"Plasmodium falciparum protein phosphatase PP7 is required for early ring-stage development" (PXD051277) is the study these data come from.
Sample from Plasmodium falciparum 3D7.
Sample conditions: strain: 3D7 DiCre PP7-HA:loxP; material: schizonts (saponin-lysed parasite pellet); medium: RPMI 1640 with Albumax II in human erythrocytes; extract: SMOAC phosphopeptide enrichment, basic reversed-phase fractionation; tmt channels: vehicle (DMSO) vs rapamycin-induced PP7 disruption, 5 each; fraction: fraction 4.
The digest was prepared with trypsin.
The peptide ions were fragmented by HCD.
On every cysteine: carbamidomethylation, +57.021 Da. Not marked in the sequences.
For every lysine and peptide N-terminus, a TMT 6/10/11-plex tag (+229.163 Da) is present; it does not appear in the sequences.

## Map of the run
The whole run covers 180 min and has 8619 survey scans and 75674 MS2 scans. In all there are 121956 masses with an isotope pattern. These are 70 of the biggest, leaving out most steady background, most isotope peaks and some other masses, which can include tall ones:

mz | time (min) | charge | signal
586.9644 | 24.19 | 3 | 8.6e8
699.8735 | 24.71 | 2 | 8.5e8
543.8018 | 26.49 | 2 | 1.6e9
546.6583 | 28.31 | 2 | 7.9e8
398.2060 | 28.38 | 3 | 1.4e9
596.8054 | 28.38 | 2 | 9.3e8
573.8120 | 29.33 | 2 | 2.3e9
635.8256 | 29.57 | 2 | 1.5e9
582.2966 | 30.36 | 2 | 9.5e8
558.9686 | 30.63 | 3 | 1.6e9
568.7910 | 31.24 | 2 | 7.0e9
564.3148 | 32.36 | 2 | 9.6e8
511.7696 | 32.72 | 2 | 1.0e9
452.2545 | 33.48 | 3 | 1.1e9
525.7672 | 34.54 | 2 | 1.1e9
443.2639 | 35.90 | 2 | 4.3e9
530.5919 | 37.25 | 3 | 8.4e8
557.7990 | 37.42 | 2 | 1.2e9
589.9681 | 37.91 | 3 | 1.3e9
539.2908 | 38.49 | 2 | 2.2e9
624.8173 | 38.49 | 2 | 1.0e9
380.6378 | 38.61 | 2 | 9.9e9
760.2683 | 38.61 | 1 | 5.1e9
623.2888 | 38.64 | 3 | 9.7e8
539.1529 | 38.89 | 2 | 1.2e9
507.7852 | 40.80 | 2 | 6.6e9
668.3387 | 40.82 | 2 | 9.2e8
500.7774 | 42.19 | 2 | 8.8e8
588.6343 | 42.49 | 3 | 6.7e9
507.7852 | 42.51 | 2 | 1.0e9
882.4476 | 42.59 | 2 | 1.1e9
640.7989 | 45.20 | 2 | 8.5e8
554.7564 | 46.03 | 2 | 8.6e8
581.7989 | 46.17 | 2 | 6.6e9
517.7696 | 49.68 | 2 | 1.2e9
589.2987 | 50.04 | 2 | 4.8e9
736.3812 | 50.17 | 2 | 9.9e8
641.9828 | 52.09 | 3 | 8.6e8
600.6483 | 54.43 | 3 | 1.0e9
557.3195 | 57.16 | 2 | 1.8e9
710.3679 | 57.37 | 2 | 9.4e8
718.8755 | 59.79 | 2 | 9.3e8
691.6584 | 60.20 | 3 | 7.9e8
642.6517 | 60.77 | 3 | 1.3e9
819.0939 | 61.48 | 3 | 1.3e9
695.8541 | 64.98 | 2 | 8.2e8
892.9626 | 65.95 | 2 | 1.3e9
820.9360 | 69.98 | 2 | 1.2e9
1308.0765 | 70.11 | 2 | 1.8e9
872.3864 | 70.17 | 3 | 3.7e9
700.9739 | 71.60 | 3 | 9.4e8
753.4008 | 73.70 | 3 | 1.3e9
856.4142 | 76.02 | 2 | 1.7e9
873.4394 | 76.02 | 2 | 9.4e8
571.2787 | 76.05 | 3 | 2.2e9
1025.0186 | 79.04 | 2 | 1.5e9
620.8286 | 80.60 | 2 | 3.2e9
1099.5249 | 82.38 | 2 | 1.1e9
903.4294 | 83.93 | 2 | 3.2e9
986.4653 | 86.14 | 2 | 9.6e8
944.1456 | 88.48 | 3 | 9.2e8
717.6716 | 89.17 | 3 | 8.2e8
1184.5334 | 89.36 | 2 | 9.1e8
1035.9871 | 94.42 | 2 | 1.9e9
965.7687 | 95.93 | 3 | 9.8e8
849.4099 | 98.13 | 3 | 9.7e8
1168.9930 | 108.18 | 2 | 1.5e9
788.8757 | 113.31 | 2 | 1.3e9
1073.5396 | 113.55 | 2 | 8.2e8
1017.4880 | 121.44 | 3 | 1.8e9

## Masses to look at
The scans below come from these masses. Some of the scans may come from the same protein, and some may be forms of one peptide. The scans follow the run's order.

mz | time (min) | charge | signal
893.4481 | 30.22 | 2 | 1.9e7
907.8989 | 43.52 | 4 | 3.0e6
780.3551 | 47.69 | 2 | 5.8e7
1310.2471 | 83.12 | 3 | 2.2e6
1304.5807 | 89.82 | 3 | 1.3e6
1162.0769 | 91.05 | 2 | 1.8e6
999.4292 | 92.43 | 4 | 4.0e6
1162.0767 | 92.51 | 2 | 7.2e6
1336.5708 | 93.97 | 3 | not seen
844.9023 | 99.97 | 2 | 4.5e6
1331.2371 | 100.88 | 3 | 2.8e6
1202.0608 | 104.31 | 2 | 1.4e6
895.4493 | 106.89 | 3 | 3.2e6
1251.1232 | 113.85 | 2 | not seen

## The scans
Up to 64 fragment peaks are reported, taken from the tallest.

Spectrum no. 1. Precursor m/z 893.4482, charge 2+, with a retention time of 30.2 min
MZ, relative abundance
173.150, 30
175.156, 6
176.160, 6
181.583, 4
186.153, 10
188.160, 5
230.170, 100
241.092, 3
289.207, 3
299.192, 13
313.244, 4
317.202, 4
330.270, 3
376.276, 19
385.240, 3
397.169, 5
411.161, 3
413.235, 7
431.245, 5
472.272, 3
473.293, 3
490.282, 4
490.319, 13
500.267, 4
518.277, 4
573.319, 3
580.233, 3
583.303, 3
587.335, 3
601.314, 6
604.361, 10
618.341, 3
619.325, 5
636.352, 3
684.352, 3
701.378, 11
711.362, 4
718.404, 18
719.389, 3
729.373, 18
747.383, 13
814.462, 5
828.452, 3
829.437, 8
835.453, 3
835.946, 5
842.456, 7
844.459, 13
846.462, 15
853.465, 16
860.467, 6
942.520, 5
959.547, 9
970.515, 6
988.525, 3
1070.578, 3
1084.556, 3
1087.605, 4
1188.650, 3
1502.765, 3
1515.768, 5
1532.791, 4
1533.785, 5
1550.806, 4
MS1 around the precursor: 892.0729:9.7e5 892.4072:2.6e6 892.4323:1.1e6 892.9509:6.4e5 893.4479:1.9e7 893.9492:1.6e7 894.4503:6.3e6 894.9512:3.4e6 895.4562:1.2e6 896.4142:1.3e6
Annotated peaks: 376.28 y1 | 490.32 y2 | 604.36 y3 | 718.40 y4 | 846.46 y5 | 959.55 y6 | 1087.61 y7 | 1188.65 y8 | 397.17 b1 | 473.29 y2-NH3 | 587.34 y3-NH3 | 701.38 y4-NH3 | 829.44 y5-NH3 | 942.52 y6-NH3 | 1070.58 y7-NH3 | 413.24 b2-H3PO4 | 500.27 b3-H3PO4 | 580.23 b3-H2O | 601.31 b4-H3PO4 | 729.37 b5-H3PO4 | 842.46 b6-H3PO4 | 970.52 b7-H3PO4 | 1084.56 b8-H3PO4 | 844.46 parent-H3PO4²⁺ | 230.17 tag ion
First choice: S(+79.97)NSTQIQNNNK
Confidence: low
Lower-ranked matches: SNS(+79.97)TQIQNNNK (low); SNST(+79.97)QIQNNNK (very low)
Positional isomers that this scan does not fully resolve.
Source protein: Uncharacterized protein (PF3D7_0730500, Q8IBF4)

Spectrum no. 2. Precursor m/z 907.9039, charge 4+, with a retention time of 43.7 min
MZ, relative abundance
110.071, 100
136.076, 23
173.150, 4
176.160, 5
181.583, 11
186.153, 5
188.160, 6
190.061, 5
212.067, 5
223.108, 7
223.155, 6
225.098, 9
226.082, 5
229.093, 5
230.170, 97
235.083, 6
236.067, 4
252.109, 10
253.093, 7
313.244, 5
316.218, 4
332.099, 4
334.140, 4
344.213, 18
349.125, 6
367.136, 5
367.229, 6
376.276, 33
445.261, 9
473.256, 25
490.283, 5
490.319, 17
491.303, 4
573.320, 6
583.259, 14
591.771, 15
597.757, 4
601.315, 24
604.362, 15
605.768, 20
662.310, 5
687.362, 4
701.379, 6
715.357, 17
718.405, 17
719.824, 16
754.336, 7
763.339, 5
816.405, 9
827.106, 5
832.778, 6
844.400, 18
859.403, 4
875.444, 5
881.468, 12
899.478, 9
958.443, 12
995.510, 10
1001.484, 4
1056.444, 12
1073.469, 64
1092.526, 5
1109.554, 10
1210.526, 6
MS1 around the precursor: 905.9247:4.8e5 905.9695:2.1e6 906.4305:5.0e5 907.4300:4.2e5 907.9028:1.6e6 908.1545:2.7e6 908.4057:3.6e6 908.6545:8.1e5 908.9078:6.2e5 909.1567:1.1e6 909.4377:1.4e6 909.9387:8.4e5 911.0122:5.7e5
Annotated peaks: 376.28 y1 | 490.32 y2 | 604.36 y3 | 718.41 y4 | 881.47 y5 | 995.51 y6 | 1109.55 y7 | 344.21 b1 | 473.26 b2 | 601.32 b3 | 715.36 b4 | 844.40 b5 | 958.44 b6 | 1073.47 b7 | 1210.53 b8 | 605.77 b8²⁺ | 662.31 b9²⁺ | 719.82 b10²⁺ | 763.34 b11²⁺ | 701.38 y4-NH3 | 1092.53 y7-NH3 | 1056.44 b7-NH3 | 754.34 b11-H2O²⁺ | 316.22 a1 | 445.26 a2 | 573.32 a3 | 687.36 a4 | 816.41 a5 | 225.10 internal DH-CO | 229.09 internal NN | 252.11 internal NH | 253.09 internal DH | 367.14 internal NDH | 110.07 immonium H | 136.08 immonium Y | 230.17 tag ion
First choice: NEQNENDHIDSYTSYNDNHNNYNNNK
Confidence: very high
Lower-ranked matches: none
Source protein: Uncharacterized protein (PF3D7_0730500, Q8IBF4)

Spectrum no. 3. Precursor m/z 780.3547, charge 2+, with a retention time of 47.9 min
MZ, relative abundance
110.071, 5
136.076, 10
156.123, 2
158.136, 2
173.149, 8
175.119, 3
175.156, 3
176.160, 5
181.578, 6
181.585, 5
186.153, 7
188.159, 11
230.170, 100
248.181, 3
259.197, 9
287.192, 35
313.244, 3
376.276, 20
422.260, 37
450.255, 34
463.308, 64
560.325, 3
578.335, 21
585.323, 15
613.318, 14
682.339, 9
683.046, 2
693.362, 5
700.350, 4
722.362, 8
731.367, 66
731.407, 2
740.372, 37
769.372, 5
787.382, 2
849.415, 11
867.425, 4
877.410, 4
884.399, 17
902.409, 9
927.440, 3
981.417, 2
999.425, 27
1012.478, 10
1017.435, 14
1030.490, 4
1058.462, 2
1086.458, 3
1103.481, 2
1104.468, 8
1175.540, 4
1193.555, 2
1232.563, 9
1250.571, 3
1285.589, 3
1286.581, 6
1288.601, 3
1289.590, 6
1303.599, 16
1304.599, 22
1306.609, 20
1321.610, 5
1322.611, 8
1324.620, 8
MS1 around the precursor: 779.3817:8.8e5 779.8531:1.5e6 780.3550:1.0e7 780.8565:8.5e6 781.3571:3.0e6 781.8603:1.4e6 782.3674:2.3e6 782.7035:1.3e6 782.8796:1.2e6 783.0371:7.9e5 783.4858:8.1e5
Annotated peaks: 376.28 y1 | 463.31 y2 | 578.34 y3 | 693.36 y4 | 287.19 b1 | 450.26 b2 | 613.32 b3 | 700.35 b4 | 560.33 y3-H2O | 849.42 y6-H3PO4 | 1012.48 y7-H3PO4 | 1175.54 y8-H3PO4 | 682.34 b4-H2O | 769.37 b5-H3PO4 | 884.40 b6-H3PO4 | 999.43 b7-H3PO4 | 1086.46 b8-H3PO4 | 259.20 a1 | 422.26 a2 | 585.32 a3 | 731.37 parent-H3PO4²⁺ | 136.08 immonium Y | 230.17 tag ion
First choice: GYYSS(+79.97)DDSK
Confidence: high
Lower-ranked matches: none
Source protein: Uncharacterized protein (PF3D7_0730500, Q8IBF4)

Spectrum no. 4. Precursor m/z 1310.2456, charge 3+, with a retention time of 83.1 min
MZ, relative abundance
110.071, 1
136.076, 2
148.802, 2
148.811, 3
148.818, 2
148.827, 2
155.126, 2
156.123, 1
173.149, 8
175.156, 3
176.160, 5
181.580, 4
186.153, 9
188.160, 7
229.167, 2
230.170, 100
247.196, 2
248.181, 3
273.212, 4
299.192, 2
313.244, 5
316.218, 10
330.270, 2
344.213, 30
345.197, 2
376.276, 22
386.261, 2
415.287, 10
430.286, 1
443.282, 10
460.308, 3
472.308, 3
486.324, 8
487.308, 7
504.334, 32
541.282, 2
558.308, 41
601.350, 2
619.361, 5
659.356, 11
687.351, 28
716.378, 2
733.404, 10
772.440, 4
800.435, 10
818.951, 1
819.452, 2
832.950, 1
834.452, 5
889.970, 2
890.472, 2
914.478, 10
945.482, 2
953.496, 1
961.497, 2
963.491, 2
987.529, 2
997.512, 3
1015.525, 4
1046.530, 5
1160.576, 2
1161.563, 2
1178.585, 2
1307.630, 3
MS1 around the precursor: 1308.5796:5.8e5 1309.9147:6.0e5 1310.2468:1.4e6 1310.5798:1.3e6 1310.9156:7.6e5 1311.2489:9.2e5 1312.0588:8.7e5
Annotated peaks: 376.28 y1 | 504.33 y2 | 619.36 y3 | 733.40 y4 | 834.45 y5 | 963.49 y6 | 344.21 b1 | 443.28 b2 | 558.31 b3 | 687.35 b4 | 800.44 b5 | 914.48 b6 | 1015.53 b7 | 1178.59 b8 | 1307.63 b9 | 832.95 b10²⁺ | 889.97 b11²⁺ | 486.32 y2-H2O | 487.31 y2-NH3 | 601.35 y3-H2O | 716.38 y4-NH3 | 945.48 y6-H2O | 1046.53 y7-CH4SO | 541.28 b3-NH3 | 997.51 b7-H2O | 1160.58 b8-H2O | 1161.56 b8-NH3 | 316.22 a1 | 415.29 a2 | 659.36 a4 | 772.44 a5 | 987.53 a7 | 472.31 internal KN | 136.08 immonium Y | 230.17 tag ion | 890.47 b11²⁺ isotope
First choice: NVDEINTYEKNS(+79.97)TFS(+79.97)NNNDM(+15.99)ETNDQK selected as M+1
Confidence: low
Lower-ranked matches: NVDEINTYEKNST(+79.97)FS(+79.97)NNNDM(+15.99)ETNDQK selected as M+1 (very low); NVDEINTYEKNS(+79.97)T(+79.97)FSNNNDM(+15.99)ETNDQK selected as M+1 (very low)
Positional isomers that this scan does not fully resolve.
Source protein: Uncharacterized protein (PF3D7_0730500, Q8IBF4)

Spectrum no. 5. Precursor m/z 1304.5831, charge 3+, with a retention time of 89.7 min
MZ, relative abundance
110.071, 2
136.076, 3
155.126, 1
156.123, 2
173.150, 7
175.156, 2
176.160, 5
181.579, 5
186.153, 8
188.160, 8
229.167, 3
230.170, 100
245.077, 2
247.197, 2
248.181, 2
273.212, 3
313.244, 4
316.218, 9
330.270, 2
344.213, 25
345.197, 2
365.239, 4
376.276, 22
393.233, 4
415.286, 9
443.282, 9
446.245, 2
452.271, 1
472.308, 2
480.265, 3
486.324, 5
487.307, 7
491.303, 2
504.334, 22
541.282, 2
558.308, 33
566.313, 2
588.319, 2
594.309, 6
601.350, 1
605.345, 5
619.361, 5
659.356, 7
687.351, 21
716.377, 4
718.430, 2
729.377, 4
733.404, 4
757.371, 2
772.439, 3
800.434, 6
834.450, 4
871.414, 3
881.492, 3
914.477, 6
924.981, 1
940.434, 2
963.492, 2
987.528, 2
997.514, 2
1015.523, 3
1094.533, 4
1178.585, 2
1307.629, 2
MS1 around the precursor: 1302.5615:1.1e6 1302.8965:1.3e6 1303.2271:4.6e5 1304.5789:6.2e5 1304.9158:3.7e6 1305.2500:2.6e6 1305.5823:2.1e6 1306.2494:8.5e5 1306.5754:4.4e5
Annotated peaks: 376.28 y1 | 504.33 y2 | 619.36 y3 | 733.40 y4 | 834.45 y5 | 963.49 y6 | 1094.53 y7 | 344.21 b1 | 443.28 b2 | 558.31 b3 | 687.35 b4 | 800.43 b5 | 914.48 b6 | 1015.52 b7 | 1178.59 b8 | 1307.63 b9 | 486.32 y2-H2O | 487.31 y2-NH3 | 601.35 y3-H2O | 716.38 y4-NH3 | 541.28 b3-NH3 | 997.51 b7-H2O | 316.22 a1 | 415.29 a2 | 659.36 a4 | 772.44 a5 | 987.53 a7 | 245.08 internal DE | 472.31 internal KN | 136.08 immonium Y | 230.17 tag ion
First choice: NVDEINTYEKNS(+79.97)TFS(+79.97)NNNDMETNDQK
Confidence: low
Lower-ranked matches: NVDEINTYEKNS(+79.97)T(+79.97)FSNNNDMETNDQK (very low); NVDEINTYEKNST(+79.97)FS(+79.97)NNNDMETNDQK (very low)
Positional isomers that this scan does not fully resolve.
Source protein: Uncharacterized protein (PF3D7_0730500, Q8IBF4)

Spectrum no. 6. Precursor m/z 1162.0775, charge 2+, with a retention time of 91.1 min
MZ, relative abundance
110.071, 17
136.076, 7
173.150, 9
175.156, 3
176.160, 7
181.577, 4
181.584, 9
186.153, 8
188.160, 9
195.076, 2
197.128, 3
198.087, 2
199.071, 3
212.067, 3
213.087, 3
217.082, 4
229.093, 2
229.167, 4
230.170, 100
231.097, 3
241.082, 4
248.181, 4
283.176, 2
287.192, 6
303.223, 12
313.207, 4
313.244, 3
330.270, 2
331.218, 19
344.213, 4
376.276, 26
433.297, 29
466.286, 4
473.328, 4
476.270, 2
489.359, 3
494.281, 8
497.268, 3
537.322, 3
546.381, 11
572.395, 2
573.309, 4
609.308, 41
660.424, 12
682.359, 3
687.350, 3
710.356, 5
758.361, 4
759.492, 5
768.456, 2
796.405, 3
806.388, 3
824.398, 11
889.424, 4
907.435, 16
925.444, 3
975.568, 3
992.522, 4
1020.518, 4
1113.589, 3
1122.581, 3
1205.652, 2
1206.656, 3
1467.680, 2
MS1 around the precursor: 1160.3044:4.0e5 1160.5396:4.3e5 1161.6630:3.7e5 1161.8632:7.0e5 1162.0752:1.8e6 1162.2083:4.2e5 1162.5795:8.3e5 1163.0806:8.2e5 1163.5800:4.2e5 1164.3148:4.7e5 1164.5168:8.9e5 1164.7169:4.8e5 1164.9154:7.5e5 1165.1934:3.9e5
Annotated peaks: 376.28 y1 | 433.30 y2 | 546.38 y3 | 660.42 y4 | 759.49 y5 | 975.57 y7 | 1205.65 y9 | 331.22 b1 | 494.28 b2 | 609.31 b3 | 710.36 b4 | 824.40 b5 | 476.27 b2-H2O | 806.39 b5-H2O | 907.44 b6-H3PO4 | 1020.52 b7-H3PO4 | 303.22 a1 | 466.29 a2 | 682.36 a4 | 796.41 a5 | 199.07 internal DT-H2O | 213.09 internal TE-H2O | 217.08 internal DT | 231.10 internal TE | 136.08 immonium Y | 230.17 tag ion | 1206.66 y9 isotope
First choice: TYDTNT(+79.97)ITESEVNIGK
Confidence: moderate
Lower-ranked matches: TYDTNTIT(+79.97)ESEVNIGK (very low)
Positional isomers that this scan does not fully resolve.
Source protein: Uncharacterized protein (PF3D7_0730500, Q8IBF4)

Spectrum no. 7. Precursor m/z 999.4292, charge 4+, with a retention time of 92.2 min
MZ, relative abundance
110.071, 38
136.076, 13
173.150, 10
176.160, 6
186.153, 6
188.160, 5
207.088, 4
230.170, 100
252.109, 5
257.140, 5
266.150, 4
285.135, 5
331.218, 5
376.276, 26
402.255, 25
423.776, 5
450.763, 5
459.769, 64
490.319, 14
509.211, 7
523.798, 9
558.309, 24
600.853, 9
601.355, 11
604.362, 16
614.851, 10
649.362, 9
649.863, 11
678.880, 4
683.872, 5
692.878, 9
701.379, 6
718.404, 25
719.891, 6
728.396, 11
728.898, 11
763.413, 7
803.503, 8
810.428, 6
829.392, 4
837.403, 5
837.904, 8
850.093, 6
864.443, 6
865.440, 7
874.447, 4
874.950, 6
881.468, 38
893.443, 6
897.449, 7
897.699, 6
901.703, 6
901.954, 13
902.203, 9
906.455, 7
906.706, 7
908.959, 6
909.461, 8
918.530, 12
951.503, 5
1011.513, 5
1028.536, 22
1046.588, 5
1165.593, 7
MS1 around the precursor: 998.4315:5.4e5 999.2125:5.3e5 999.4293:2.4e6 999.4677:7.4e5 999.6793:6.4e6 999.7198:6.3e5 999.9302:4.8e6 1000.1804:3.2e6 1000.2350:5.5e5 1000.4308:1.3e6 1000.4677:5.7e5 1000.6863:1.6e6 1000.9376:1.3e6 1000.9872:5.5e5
Annotated peaks: 376.28 y1 | 490.32 y2 | 604.36 y3 | 718.40 y4 | 881.47 y5 | 1028.54 y6 | 1165.59 y7 | 331.22 b1 | 803.50 b3 | 402.26 b3²⁺ | 918.53 b4 | 459.77 b4²⁺ | 1046.59 b5 | 523.80 b5²⁺ | 701.38 y4-NH3 | 864.44 y5-NH3 | 1011.51 y6-NH3 | 837.40 y12-H2O²⁺ | 450.76 b4-H2O²⁺ | 558.31 b6-H3PO4²⁺ | 614.85 b7-H3PO4²⁺ | 252.11 internal NH | 257.14 internal HF-CO | 285.14 internal HF | 110.07 immonium H | 136.08 immonium Y | 230.17 tag ion | 837.90 y12-H2O²⁺ isotope
First choice: TKDDQS(+79.97)LS(+79.97)S(+79.97)AYES(+79.97)IHSSTNHFYNNNK
Confidence: very low
Lower-ranked matches: TKDDQS(+79.97)LSS(+79.97)AY(+79.97)ES(+79.97)IHSSTNHFYNNNK (very low); TKDDQS(+79.97)LS(+79.97)S(+79.97)AY(+79.97)ESIHSSTNHFYNNNK (very low); TKDDQS(+79.97)LS(+79.97)SAY(+79.97)ES(+79.97)IHSSTNHFYNNNK (very low)
Positional isomers that this scan does not fully resolve.
Source protein: Uncharacterized protein (PF3D7_0730500, Q8IBF4)

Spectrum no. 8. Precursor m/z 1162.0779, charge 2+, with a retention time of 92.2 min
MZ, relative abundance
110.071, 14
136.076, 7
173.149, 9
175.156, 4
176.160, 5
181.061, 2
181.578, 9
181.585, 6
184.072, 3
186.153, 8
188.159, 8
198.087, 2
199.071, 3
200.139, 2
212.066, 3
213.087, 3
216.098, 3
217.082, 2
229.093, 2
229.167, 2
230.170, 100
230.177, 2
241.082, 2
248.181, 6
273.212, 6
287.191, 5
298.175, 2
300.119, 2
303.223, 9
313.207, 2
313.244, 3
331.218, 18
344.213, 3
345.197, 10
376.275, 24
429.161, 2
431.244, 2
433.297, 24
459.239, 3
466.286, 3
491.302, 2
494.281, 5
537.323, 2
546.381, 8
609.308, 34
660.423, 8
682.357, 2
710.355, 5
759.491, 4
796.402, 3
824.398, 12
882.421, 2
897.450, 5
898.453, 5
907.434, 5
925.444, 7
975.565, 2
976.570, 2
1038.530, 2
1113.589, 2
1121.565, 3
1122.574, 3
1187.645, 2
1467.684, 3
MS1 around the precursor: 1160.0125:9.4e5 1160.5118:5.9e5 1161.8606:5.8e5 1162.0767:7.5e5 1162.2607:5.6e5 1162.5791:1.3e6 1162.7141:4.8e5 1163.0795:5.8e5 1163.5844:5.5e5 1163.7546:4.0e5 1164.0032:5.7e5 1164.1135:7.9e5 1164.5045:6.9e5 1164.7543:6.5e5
Annotated peaks: 376.28 y1 | 433.30 y2 | 546.38 y3 | 660.42 y4 | 759.49 y5 | 975.57 y7 | 331.22 b1 | 494.28 b2 | 609.31 b3 | 710.36 b4 | 824.40 b5 | 925.44 b6 | 1038.53 b7 | 1187.65 y9-H3PO4 | 907.43 b6-H2O | 1121.57 b8-H3PO4 | 303.22 a1 | 466.29 a2 | 682.36 a4 | 796.40 a5 | 897.45 a6 | 198.09 internal TN-H2O | 199.07 internal DT-H2O | 216.10 internal TN | 217.08 internal DT | 136.08 immonium Y | 230.17 tag ion | 898.45 a6 isotope | 976.57 y7 isotope | 1122.57 b8-H3PO4 isotope
First choice: TYDTNTIT(+79.97)ESEVNIGK
Confidence: high
Lower-ranked matches: none
Source protein: Uncharacterized protein (PF3D7_0730500, Q8IBF4)

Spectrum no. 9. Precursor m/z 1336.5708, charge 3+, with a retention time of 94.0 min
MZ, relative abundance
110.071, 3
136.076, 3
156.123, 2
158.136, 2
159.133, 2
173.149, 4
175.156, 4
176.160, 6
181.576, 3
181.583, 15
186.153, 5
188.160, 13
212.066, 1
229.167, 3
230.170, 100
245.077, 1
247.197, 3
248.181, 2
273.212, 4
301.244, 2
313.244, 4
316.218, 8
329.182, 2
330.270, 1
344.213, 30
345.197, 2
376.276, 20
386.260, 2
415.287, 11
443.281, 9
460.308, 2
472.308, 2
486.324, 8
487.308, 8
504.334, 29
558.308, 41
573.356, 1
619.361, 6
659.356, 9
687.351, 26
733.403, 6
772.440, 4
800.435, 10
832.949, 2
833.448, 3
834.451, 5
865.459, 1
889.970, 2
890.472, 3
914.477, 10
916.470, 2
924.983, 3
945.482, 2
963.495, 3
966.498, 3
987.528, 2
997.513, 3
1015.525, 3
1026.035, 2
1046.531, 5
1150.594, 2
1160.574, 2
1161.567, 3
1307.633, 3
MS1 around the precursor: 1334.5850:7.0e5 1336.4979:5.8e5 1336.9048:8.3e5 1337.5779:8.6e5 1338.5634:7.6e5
Annotated peaks: 376.28 y1 | 504.33 y2 | 619.36 y3 | 733.40 y4 | 834.45 y5 | 963.50 y6 | 344.21 b1 | 443.28 b2 | 558.31 b3 | 687.35 b4 | 800.44 b5 | 914.48 b6 | 1015.53 b7 | 1307.63 b9 | 832.95 b10²⁺ | 889.97 b11²⁺ | 486.32 y2-H2O | 487.31 y2-NH3 | 945.48 y6-H2O | 1046.53 y7-CH4SO | 997.51 b7-H2O | 1160.57 b8-H2O | 1161.57 b8-NH3 | 316.22 a1 | 415.29 a2 | 659.36 a4 | 772.44 a5 | 987.53 a7 | 245.08 internal DE | 329.18 internal INT | 472.31 internal KN | 136.08 immonium Y | 230.17 tag ion | 833.45 b10²⁺ isotope | 890.47 b11²⁺ isotope
First choice: NVDEINTYEKNS(+79.97)T(+79.97)FS(+79.97)NNNDM(+15.99)ETNDQK
Confidence: high
Lower-ranked matches: none
Source protein: Uncharacterized protein (PF3D7_0730500, Q8IBF4)

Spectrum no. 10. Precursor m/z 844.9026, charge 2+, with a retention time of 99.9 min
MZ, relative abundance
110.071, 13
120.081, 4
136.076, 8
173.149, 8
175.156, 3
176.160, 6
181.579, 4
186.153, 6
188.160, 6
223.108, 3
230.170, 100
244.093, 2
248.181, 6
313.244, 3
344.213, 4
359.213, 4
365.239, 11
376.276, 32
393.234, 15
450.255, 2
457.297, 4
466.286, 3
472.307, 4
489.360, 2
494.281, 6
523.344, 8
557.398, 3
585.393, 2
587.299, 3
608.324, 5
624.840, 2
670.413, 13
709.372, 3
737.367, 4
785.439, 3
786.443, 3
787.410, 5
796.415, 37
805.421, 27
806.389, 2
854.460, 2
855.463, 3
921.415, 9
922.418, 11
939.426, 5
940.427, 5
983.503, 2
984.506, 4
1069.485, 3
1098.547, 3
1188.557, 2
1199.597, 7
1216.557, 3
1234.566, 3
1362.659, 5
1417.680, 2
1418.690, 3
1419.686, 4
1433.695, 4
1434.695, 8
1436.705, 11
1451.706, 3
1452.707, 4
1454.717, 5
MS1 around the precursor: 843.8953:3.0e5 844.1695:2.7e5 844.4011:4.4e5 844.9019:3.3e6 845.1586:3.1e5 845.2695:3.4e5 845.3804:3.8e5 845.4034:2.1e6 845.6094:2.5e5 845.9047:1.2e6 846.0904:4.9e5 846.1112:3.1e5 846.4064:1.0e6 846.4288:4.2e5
Annotated peaks: 376.28 y1 | 523.34 y2 | 670.41 y3 | 785.44 y4 | 393.23 b1 | 494.28 b2 | 608.32 b3 | 737.37 b4 | 854.46 y5-H3PO4 | 983.50 y6-H3PO4 | 806.39 b5-H3PO4 | 921.42 b6-H3PO4 | 365.24 a1 | 466.29 a2 | 709.37 a4 | 120.08 immonium F | 136.08 immonium Y | 230.17 tag ion
First choice: YTNES(+79.97)DFFK
Confidence: very high
Lower-ranked matches: none
Source protein: Uncharacterized protein (PF3D7_0730500, Q8IBF4)

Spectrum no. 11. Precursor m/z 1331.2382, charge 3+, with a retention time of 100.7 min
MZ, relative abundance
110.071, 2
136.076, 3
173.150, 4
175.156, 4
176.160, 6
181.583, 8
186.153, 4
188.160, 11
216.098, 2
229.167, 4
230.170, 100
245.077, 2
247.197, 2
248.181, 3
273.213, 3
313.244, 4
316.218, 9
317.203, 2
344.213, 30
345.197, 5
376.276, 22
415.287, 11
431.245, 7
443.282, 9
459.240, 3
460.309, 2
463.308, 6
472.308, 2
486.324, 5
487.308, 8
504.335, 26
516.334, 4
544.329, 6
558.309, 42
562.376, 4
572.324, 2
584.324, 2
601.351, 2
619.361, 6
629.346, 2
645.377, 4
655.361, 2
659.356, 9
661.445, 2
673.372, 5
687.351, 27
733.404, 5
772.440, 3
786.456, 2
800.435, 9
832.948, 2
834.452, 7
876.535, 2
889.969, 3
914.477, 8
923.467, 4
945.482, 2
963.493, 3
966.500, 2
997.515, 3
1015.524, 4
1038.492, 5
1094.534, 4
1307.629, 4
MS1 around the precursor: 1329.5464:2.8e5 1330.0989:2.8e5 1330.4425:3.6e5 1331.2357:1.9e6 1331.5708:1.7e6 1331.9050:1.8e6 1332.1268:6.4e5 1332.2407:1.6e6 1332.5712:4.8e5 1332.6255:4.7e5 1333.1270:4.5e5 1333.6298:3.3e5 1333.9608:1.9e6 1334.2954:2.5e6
Compared with scan 9, this peptide measures about 16.00 Da lighter. Shared peaks include scan 9's b10²⁺, b11²⁺, y1, y2, y3, y4, y5 and y6.
Annotated peaks: 376.28 y1 | 504.34 y2 | 619.36 y3 | 733.40 y4 | 834.45 y5 | 963.49 y6 | 1094.53 y7 | 344.21 b1 | 443.28 b2 | 558.31 b3 | 687.35 b4 | 800.44 b5 | 914.48 b6 | 1015.52 b7 | 1307.63 b9 | 832.95 b10²⁺ | 889.97 b11²⁺ | 486.32 y2-H2O | 487.31 y2-NH3 | 601.35 y3-H2O | 945.48 y6-H2O | 997.52 b7-H2O | 316.22 a1 | 415.29 a2 | 659.36 a4 | 772.44 a5 | 216.10 internal NT | 245.08 internal DE | 472.31 internal KN | 136.08 immonium Y | 230.17 tag ion
First choice: NVDEINTYEKNS(+79.97)T(+79.97)FS(+79.97)NNNDMETNDQK
Confidence: high
Lower-ranked matches: none
Source protein: Uncharacterized protein (PF3D7_0730500, Q8IBF4)

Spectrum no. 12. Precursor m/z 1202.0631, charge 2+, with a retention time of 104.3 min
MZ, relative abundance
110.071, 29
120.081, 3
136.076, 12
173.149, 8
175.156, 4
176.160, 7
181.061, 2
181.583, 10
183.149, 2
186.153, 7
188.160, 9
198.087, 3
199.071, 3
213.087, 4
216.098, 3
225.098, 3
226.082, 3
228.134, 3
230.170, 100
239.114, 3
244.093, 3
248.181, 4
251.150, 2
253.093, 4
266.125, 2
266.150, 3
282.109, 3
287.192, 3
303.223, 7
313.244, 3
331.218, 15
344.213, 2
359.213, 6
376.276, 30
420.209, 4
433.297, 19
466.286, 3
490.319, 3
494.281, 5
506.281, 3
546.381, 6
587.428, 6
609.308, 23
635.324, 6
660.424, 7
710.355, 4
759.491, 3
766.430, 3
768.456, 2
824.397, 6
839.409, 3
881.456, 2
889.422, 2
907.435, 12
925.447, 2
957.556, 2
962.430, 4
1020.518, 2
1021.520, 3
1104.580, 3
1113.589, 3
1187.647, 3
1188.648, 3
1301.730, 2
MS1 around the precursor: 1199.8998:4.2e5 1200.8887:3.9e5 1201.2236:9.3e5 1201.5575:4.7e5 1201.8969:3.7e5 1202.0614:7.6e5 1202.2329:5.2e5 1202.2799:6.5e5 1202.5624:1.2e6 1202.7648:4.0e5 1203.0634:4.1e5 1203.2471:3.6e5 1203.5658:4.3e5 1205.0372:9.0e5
Compared with scan 8, the neutral mass is about 79.97 Da heavier. The peaks in common include scan 8's b3, b4, b5, y1, y2, y3, y4 and y5.
Annotated peaks: 376.28 y1 | 433.30 y2 | 546.38 y3 | 660.42 y4 | 759.49 y5 | 331.22 b1 | 494.28 b2 | 609.31 b3 | 710.36 b4 | 824.40 b5 | 957.56 y7-H3PO4 | 1187.65 y9-H3PO4 | 907.44 b6-H3PO4 | 1020.52 b7-H3PO4 | 303.22 a1 | 466.29 a2 | 136.08 immonium Y | 230.17 tag ion | 1188.65 y9-H3PO4 isotope
First choice: TYDTNT(+79.97)ITES(+79.97)EVNIGK
Confidence: moderate
Lower-ranked matches: TYDTNTIT(+79.97)ES(+79.97)EVNIGK (very low); TYDTNT(+79.97)IT(+79.97)ESEVNIGK (very low)
Positional isomers that this scan does not fully resolve.
Source protein: Uncharacterized protein (PF3D7_0730500, Q8IBF4)

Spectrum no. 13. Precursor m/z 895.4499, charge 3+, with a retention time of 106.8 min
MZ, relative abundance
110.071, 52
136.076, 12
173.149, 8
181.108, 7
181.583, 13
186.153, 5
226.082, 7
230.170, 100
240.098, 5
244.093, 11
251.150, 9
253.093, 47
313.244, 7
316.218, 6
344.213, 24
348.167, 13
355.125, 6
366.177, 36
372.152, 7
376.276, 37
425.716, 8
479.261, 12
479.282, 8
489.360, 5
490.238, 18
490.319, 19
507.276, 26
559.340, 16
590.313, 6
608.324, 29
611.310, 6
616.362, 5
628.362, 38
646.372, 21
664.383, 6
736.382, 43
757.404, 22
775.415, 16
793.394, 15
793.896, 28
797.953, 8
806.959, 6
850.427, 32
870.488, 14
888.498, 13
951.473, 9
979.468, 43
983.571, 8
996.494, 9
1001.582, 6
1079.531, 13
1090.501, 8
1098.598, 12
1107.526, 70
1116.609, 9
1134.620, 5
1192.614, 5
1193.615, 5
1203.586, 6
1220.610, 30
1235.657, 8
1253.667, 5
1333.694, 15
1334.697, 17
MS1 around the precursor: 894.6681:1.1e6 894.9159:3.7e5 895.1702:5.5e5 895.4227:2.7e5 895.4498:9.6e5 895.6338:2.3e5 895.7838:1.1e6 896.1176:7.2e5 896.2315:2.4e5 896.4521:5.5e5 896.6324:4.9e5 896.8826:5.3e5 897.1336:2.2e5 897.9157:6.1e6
Annotated peaks: 376.28 y1 | 490.32 y2 | 344.21 b1 | 507.28 b2 | 608.32 b3 | 736.38 b4 | 850.43 b5 | 979.47 b6 | 1107.53 b7 | 1220.61 b8 | 1333.69 b9 | 793.39 b11²⁺ | 559.34 y3-H3PO4 | 646.37 y4-H3PO4 | 775.42 y5-H3PO4 | 888.50 y6-H3PO4 | 1001.58 y7-H3PO4 | 1116.61 y8-H3PO4 | 1253.67 y9-H3PO4 | 590.31 b3-H2O | 1090.50 b7-NH3 | 1203.59 b8-NH3 | 316.22 a1 | 479.28 a2 | 951.47 a6 | 1079.53 a7 | 1192.61 a8 | 226.08 internal NE-H2O | 244.09 internal NE | 251.15 internal IH | 253.09 internal HD | 366.18 internal IHD | 372.15 internal QNE | 479.26 internal IIHD | 110.07 immonium H | 136.08 immonium Y | 230.17 tag ion | 793.90 b11²⁺ isotope | 1193.62 a8 isotope | 1334.70 b9 isotope
First choice: NYTQNEQIIHDIIESS(+79.97)NK
Confidence: high
Lower-ranked matches: NYTQNEQIIHDIIES(+79.97)SNK (very low)
Positional isomers that this scan does not fully resolve.
Source protein: Uncharacterized protein (PF3D7_0730500, Q8IBF4)

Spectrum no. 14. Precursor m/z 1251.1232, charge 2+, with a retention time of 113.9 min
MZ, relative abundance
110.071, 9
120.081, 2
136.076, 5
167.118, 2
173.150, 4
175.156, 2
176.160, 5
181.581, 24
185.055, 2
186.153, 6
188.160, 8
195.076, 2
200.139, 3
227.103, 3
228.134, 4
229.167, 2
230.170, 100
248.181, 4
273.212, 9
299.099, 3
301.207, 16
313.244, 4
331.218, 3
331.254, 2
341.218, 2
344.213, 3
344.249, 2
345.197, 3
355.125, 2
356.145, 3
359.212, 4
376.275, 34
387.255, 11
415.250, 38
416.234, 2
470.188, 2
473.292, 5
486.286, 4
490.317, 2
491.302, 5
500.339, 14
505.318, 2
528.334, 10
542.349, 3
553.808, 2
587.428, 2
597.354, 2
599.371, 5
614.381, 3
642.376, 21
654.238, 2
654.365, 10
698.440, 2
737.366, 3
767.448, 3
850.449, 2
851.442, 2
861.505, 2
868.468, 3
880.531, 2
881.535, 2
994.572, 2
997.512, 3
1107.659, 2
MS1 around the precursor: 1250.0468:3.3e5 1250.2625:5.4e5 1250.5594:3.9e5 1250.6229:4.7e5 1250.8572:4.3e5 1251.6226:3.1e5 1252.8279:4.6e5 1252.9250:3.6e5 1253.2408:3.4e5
Annotated peaks: 376.28 y1 | 491.30 y2 | 654.37 y3 | 767.45 y4 | 880.53 y5 | 994.57 y6 | 1107.66 y7 | 301.21 b1 | 415.25 b2 | 528.33 b3 | 642.38 b4 | 868.47 b6 | 997.51 b7 | 473.29 y2-H2O | 851.44 b6-NH3 | 273.21 a1 | 387.26 a2 | 500.34 a3 | 614.38 a4 | 200.14 internal NI-CO | 227.10 internal PE | 228.13 internal NI | 341.22 internal INL | 356.15 internal PEE | 470.19 internal NPEE | 136.08 immonium Y | 230.17 tag ion | 881.54 y5 isotope
First choice: ANINPEENS(+79.97)DINLIYDK selected as M+1
Confidence: very high
Lower-ranked matches: none
Source protein: Uncharacterized protein (PF3D7_0730500, Q8IBF4)

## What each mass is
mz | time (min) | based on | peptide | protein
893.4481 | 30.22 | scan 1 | S(+79.97)NSTQIQNNNK (site uncertain) | Uncharacterized protein (Q8IBF4)
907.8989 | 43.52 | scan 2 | NEQNENDHIDSYTSYNDNHNNYNNNK | Uncharacterized protein (Q8IBF4)
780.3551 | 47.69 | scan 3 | GYYSS(+79.97)DDSK | Uncharacterized protein (Q8IBF4)
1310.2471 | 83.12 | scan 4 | NVDEINTYEKNS(+79.97)TFS(+79.97)NNNDM(+15.99)ETNDQK selected as M+1 (site uncertain) | Uncharacterized protein (Q8IBF4)
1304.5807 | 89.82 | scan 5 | NVDEINTYEKNS(+79.97)TFS(+79.97)NNNDMETNDQK (site uncertain) | Uncharacterized protein (Q8IBF4)
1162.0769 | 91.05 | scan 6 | TYDTNT(+79.97)ITESEVNIGK (site uncertain) | Uncharacterized protein (Q8IBF4)
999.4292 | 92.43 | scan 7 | TKDDQS(+79.97)LS(+79.97)S(+79.97)AYES(+79.97)IHSSTNHFYNNNK (site uncertain) | Uncharacterized protein (Q8IBF4)
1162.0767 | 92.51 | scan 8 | TYDTNTIT(+79.97)ESEVNIGK | Uncharacterized protein (Q8IBF4)
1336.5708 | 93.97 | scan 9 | NVDEINTYEKNS(+79.97)T(+79.97)FS(+79.97)NNNDM(+15.99)ETNDQK | Uncharacterized protein (Q8IBF4)
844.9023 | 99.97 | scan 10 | YTNES(+79.97)DFFK | Uncharacterized protein (Q8IBF4)
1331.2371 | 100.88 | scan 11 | NVDEINTYEKNS(+79.97)T(+79.97)FS(+79.97)NNNDMETNDQK | Uncharacterized protein (Q8IBF4)
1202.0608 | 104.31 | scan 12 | TYDTNT(+79.97)ITES(+79.97)EVNIGK (site uncertain) | Uncharacterized protein (Q8IBF4)
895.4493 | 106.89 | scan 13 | NYTQNEQIIHDIIESS(+79.97)NK (site uncertain) | Uncharacterized protein (Q8IBF4)
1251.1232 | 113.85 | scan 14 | ANINPEENS(+79.97)DINLIYDK selected as M+1 | Uncharacterized protein (Q8IBF4)

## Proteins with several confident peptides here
- Scans 1, 2, 3, 4, 5, 6, 7, 8, 9, 10, 11, 12, 13 and 14: 9 peptides of Uncharacterized protein (PF3D7_0730500, Q8IBF4). These scans cover residues 1324-1334, 1442-1458, 1547-1572, 1775-1783, 2261-2269, 2274-2291, 2351-2376, 2415-2430 and 2711-2736 of its 2773 residues.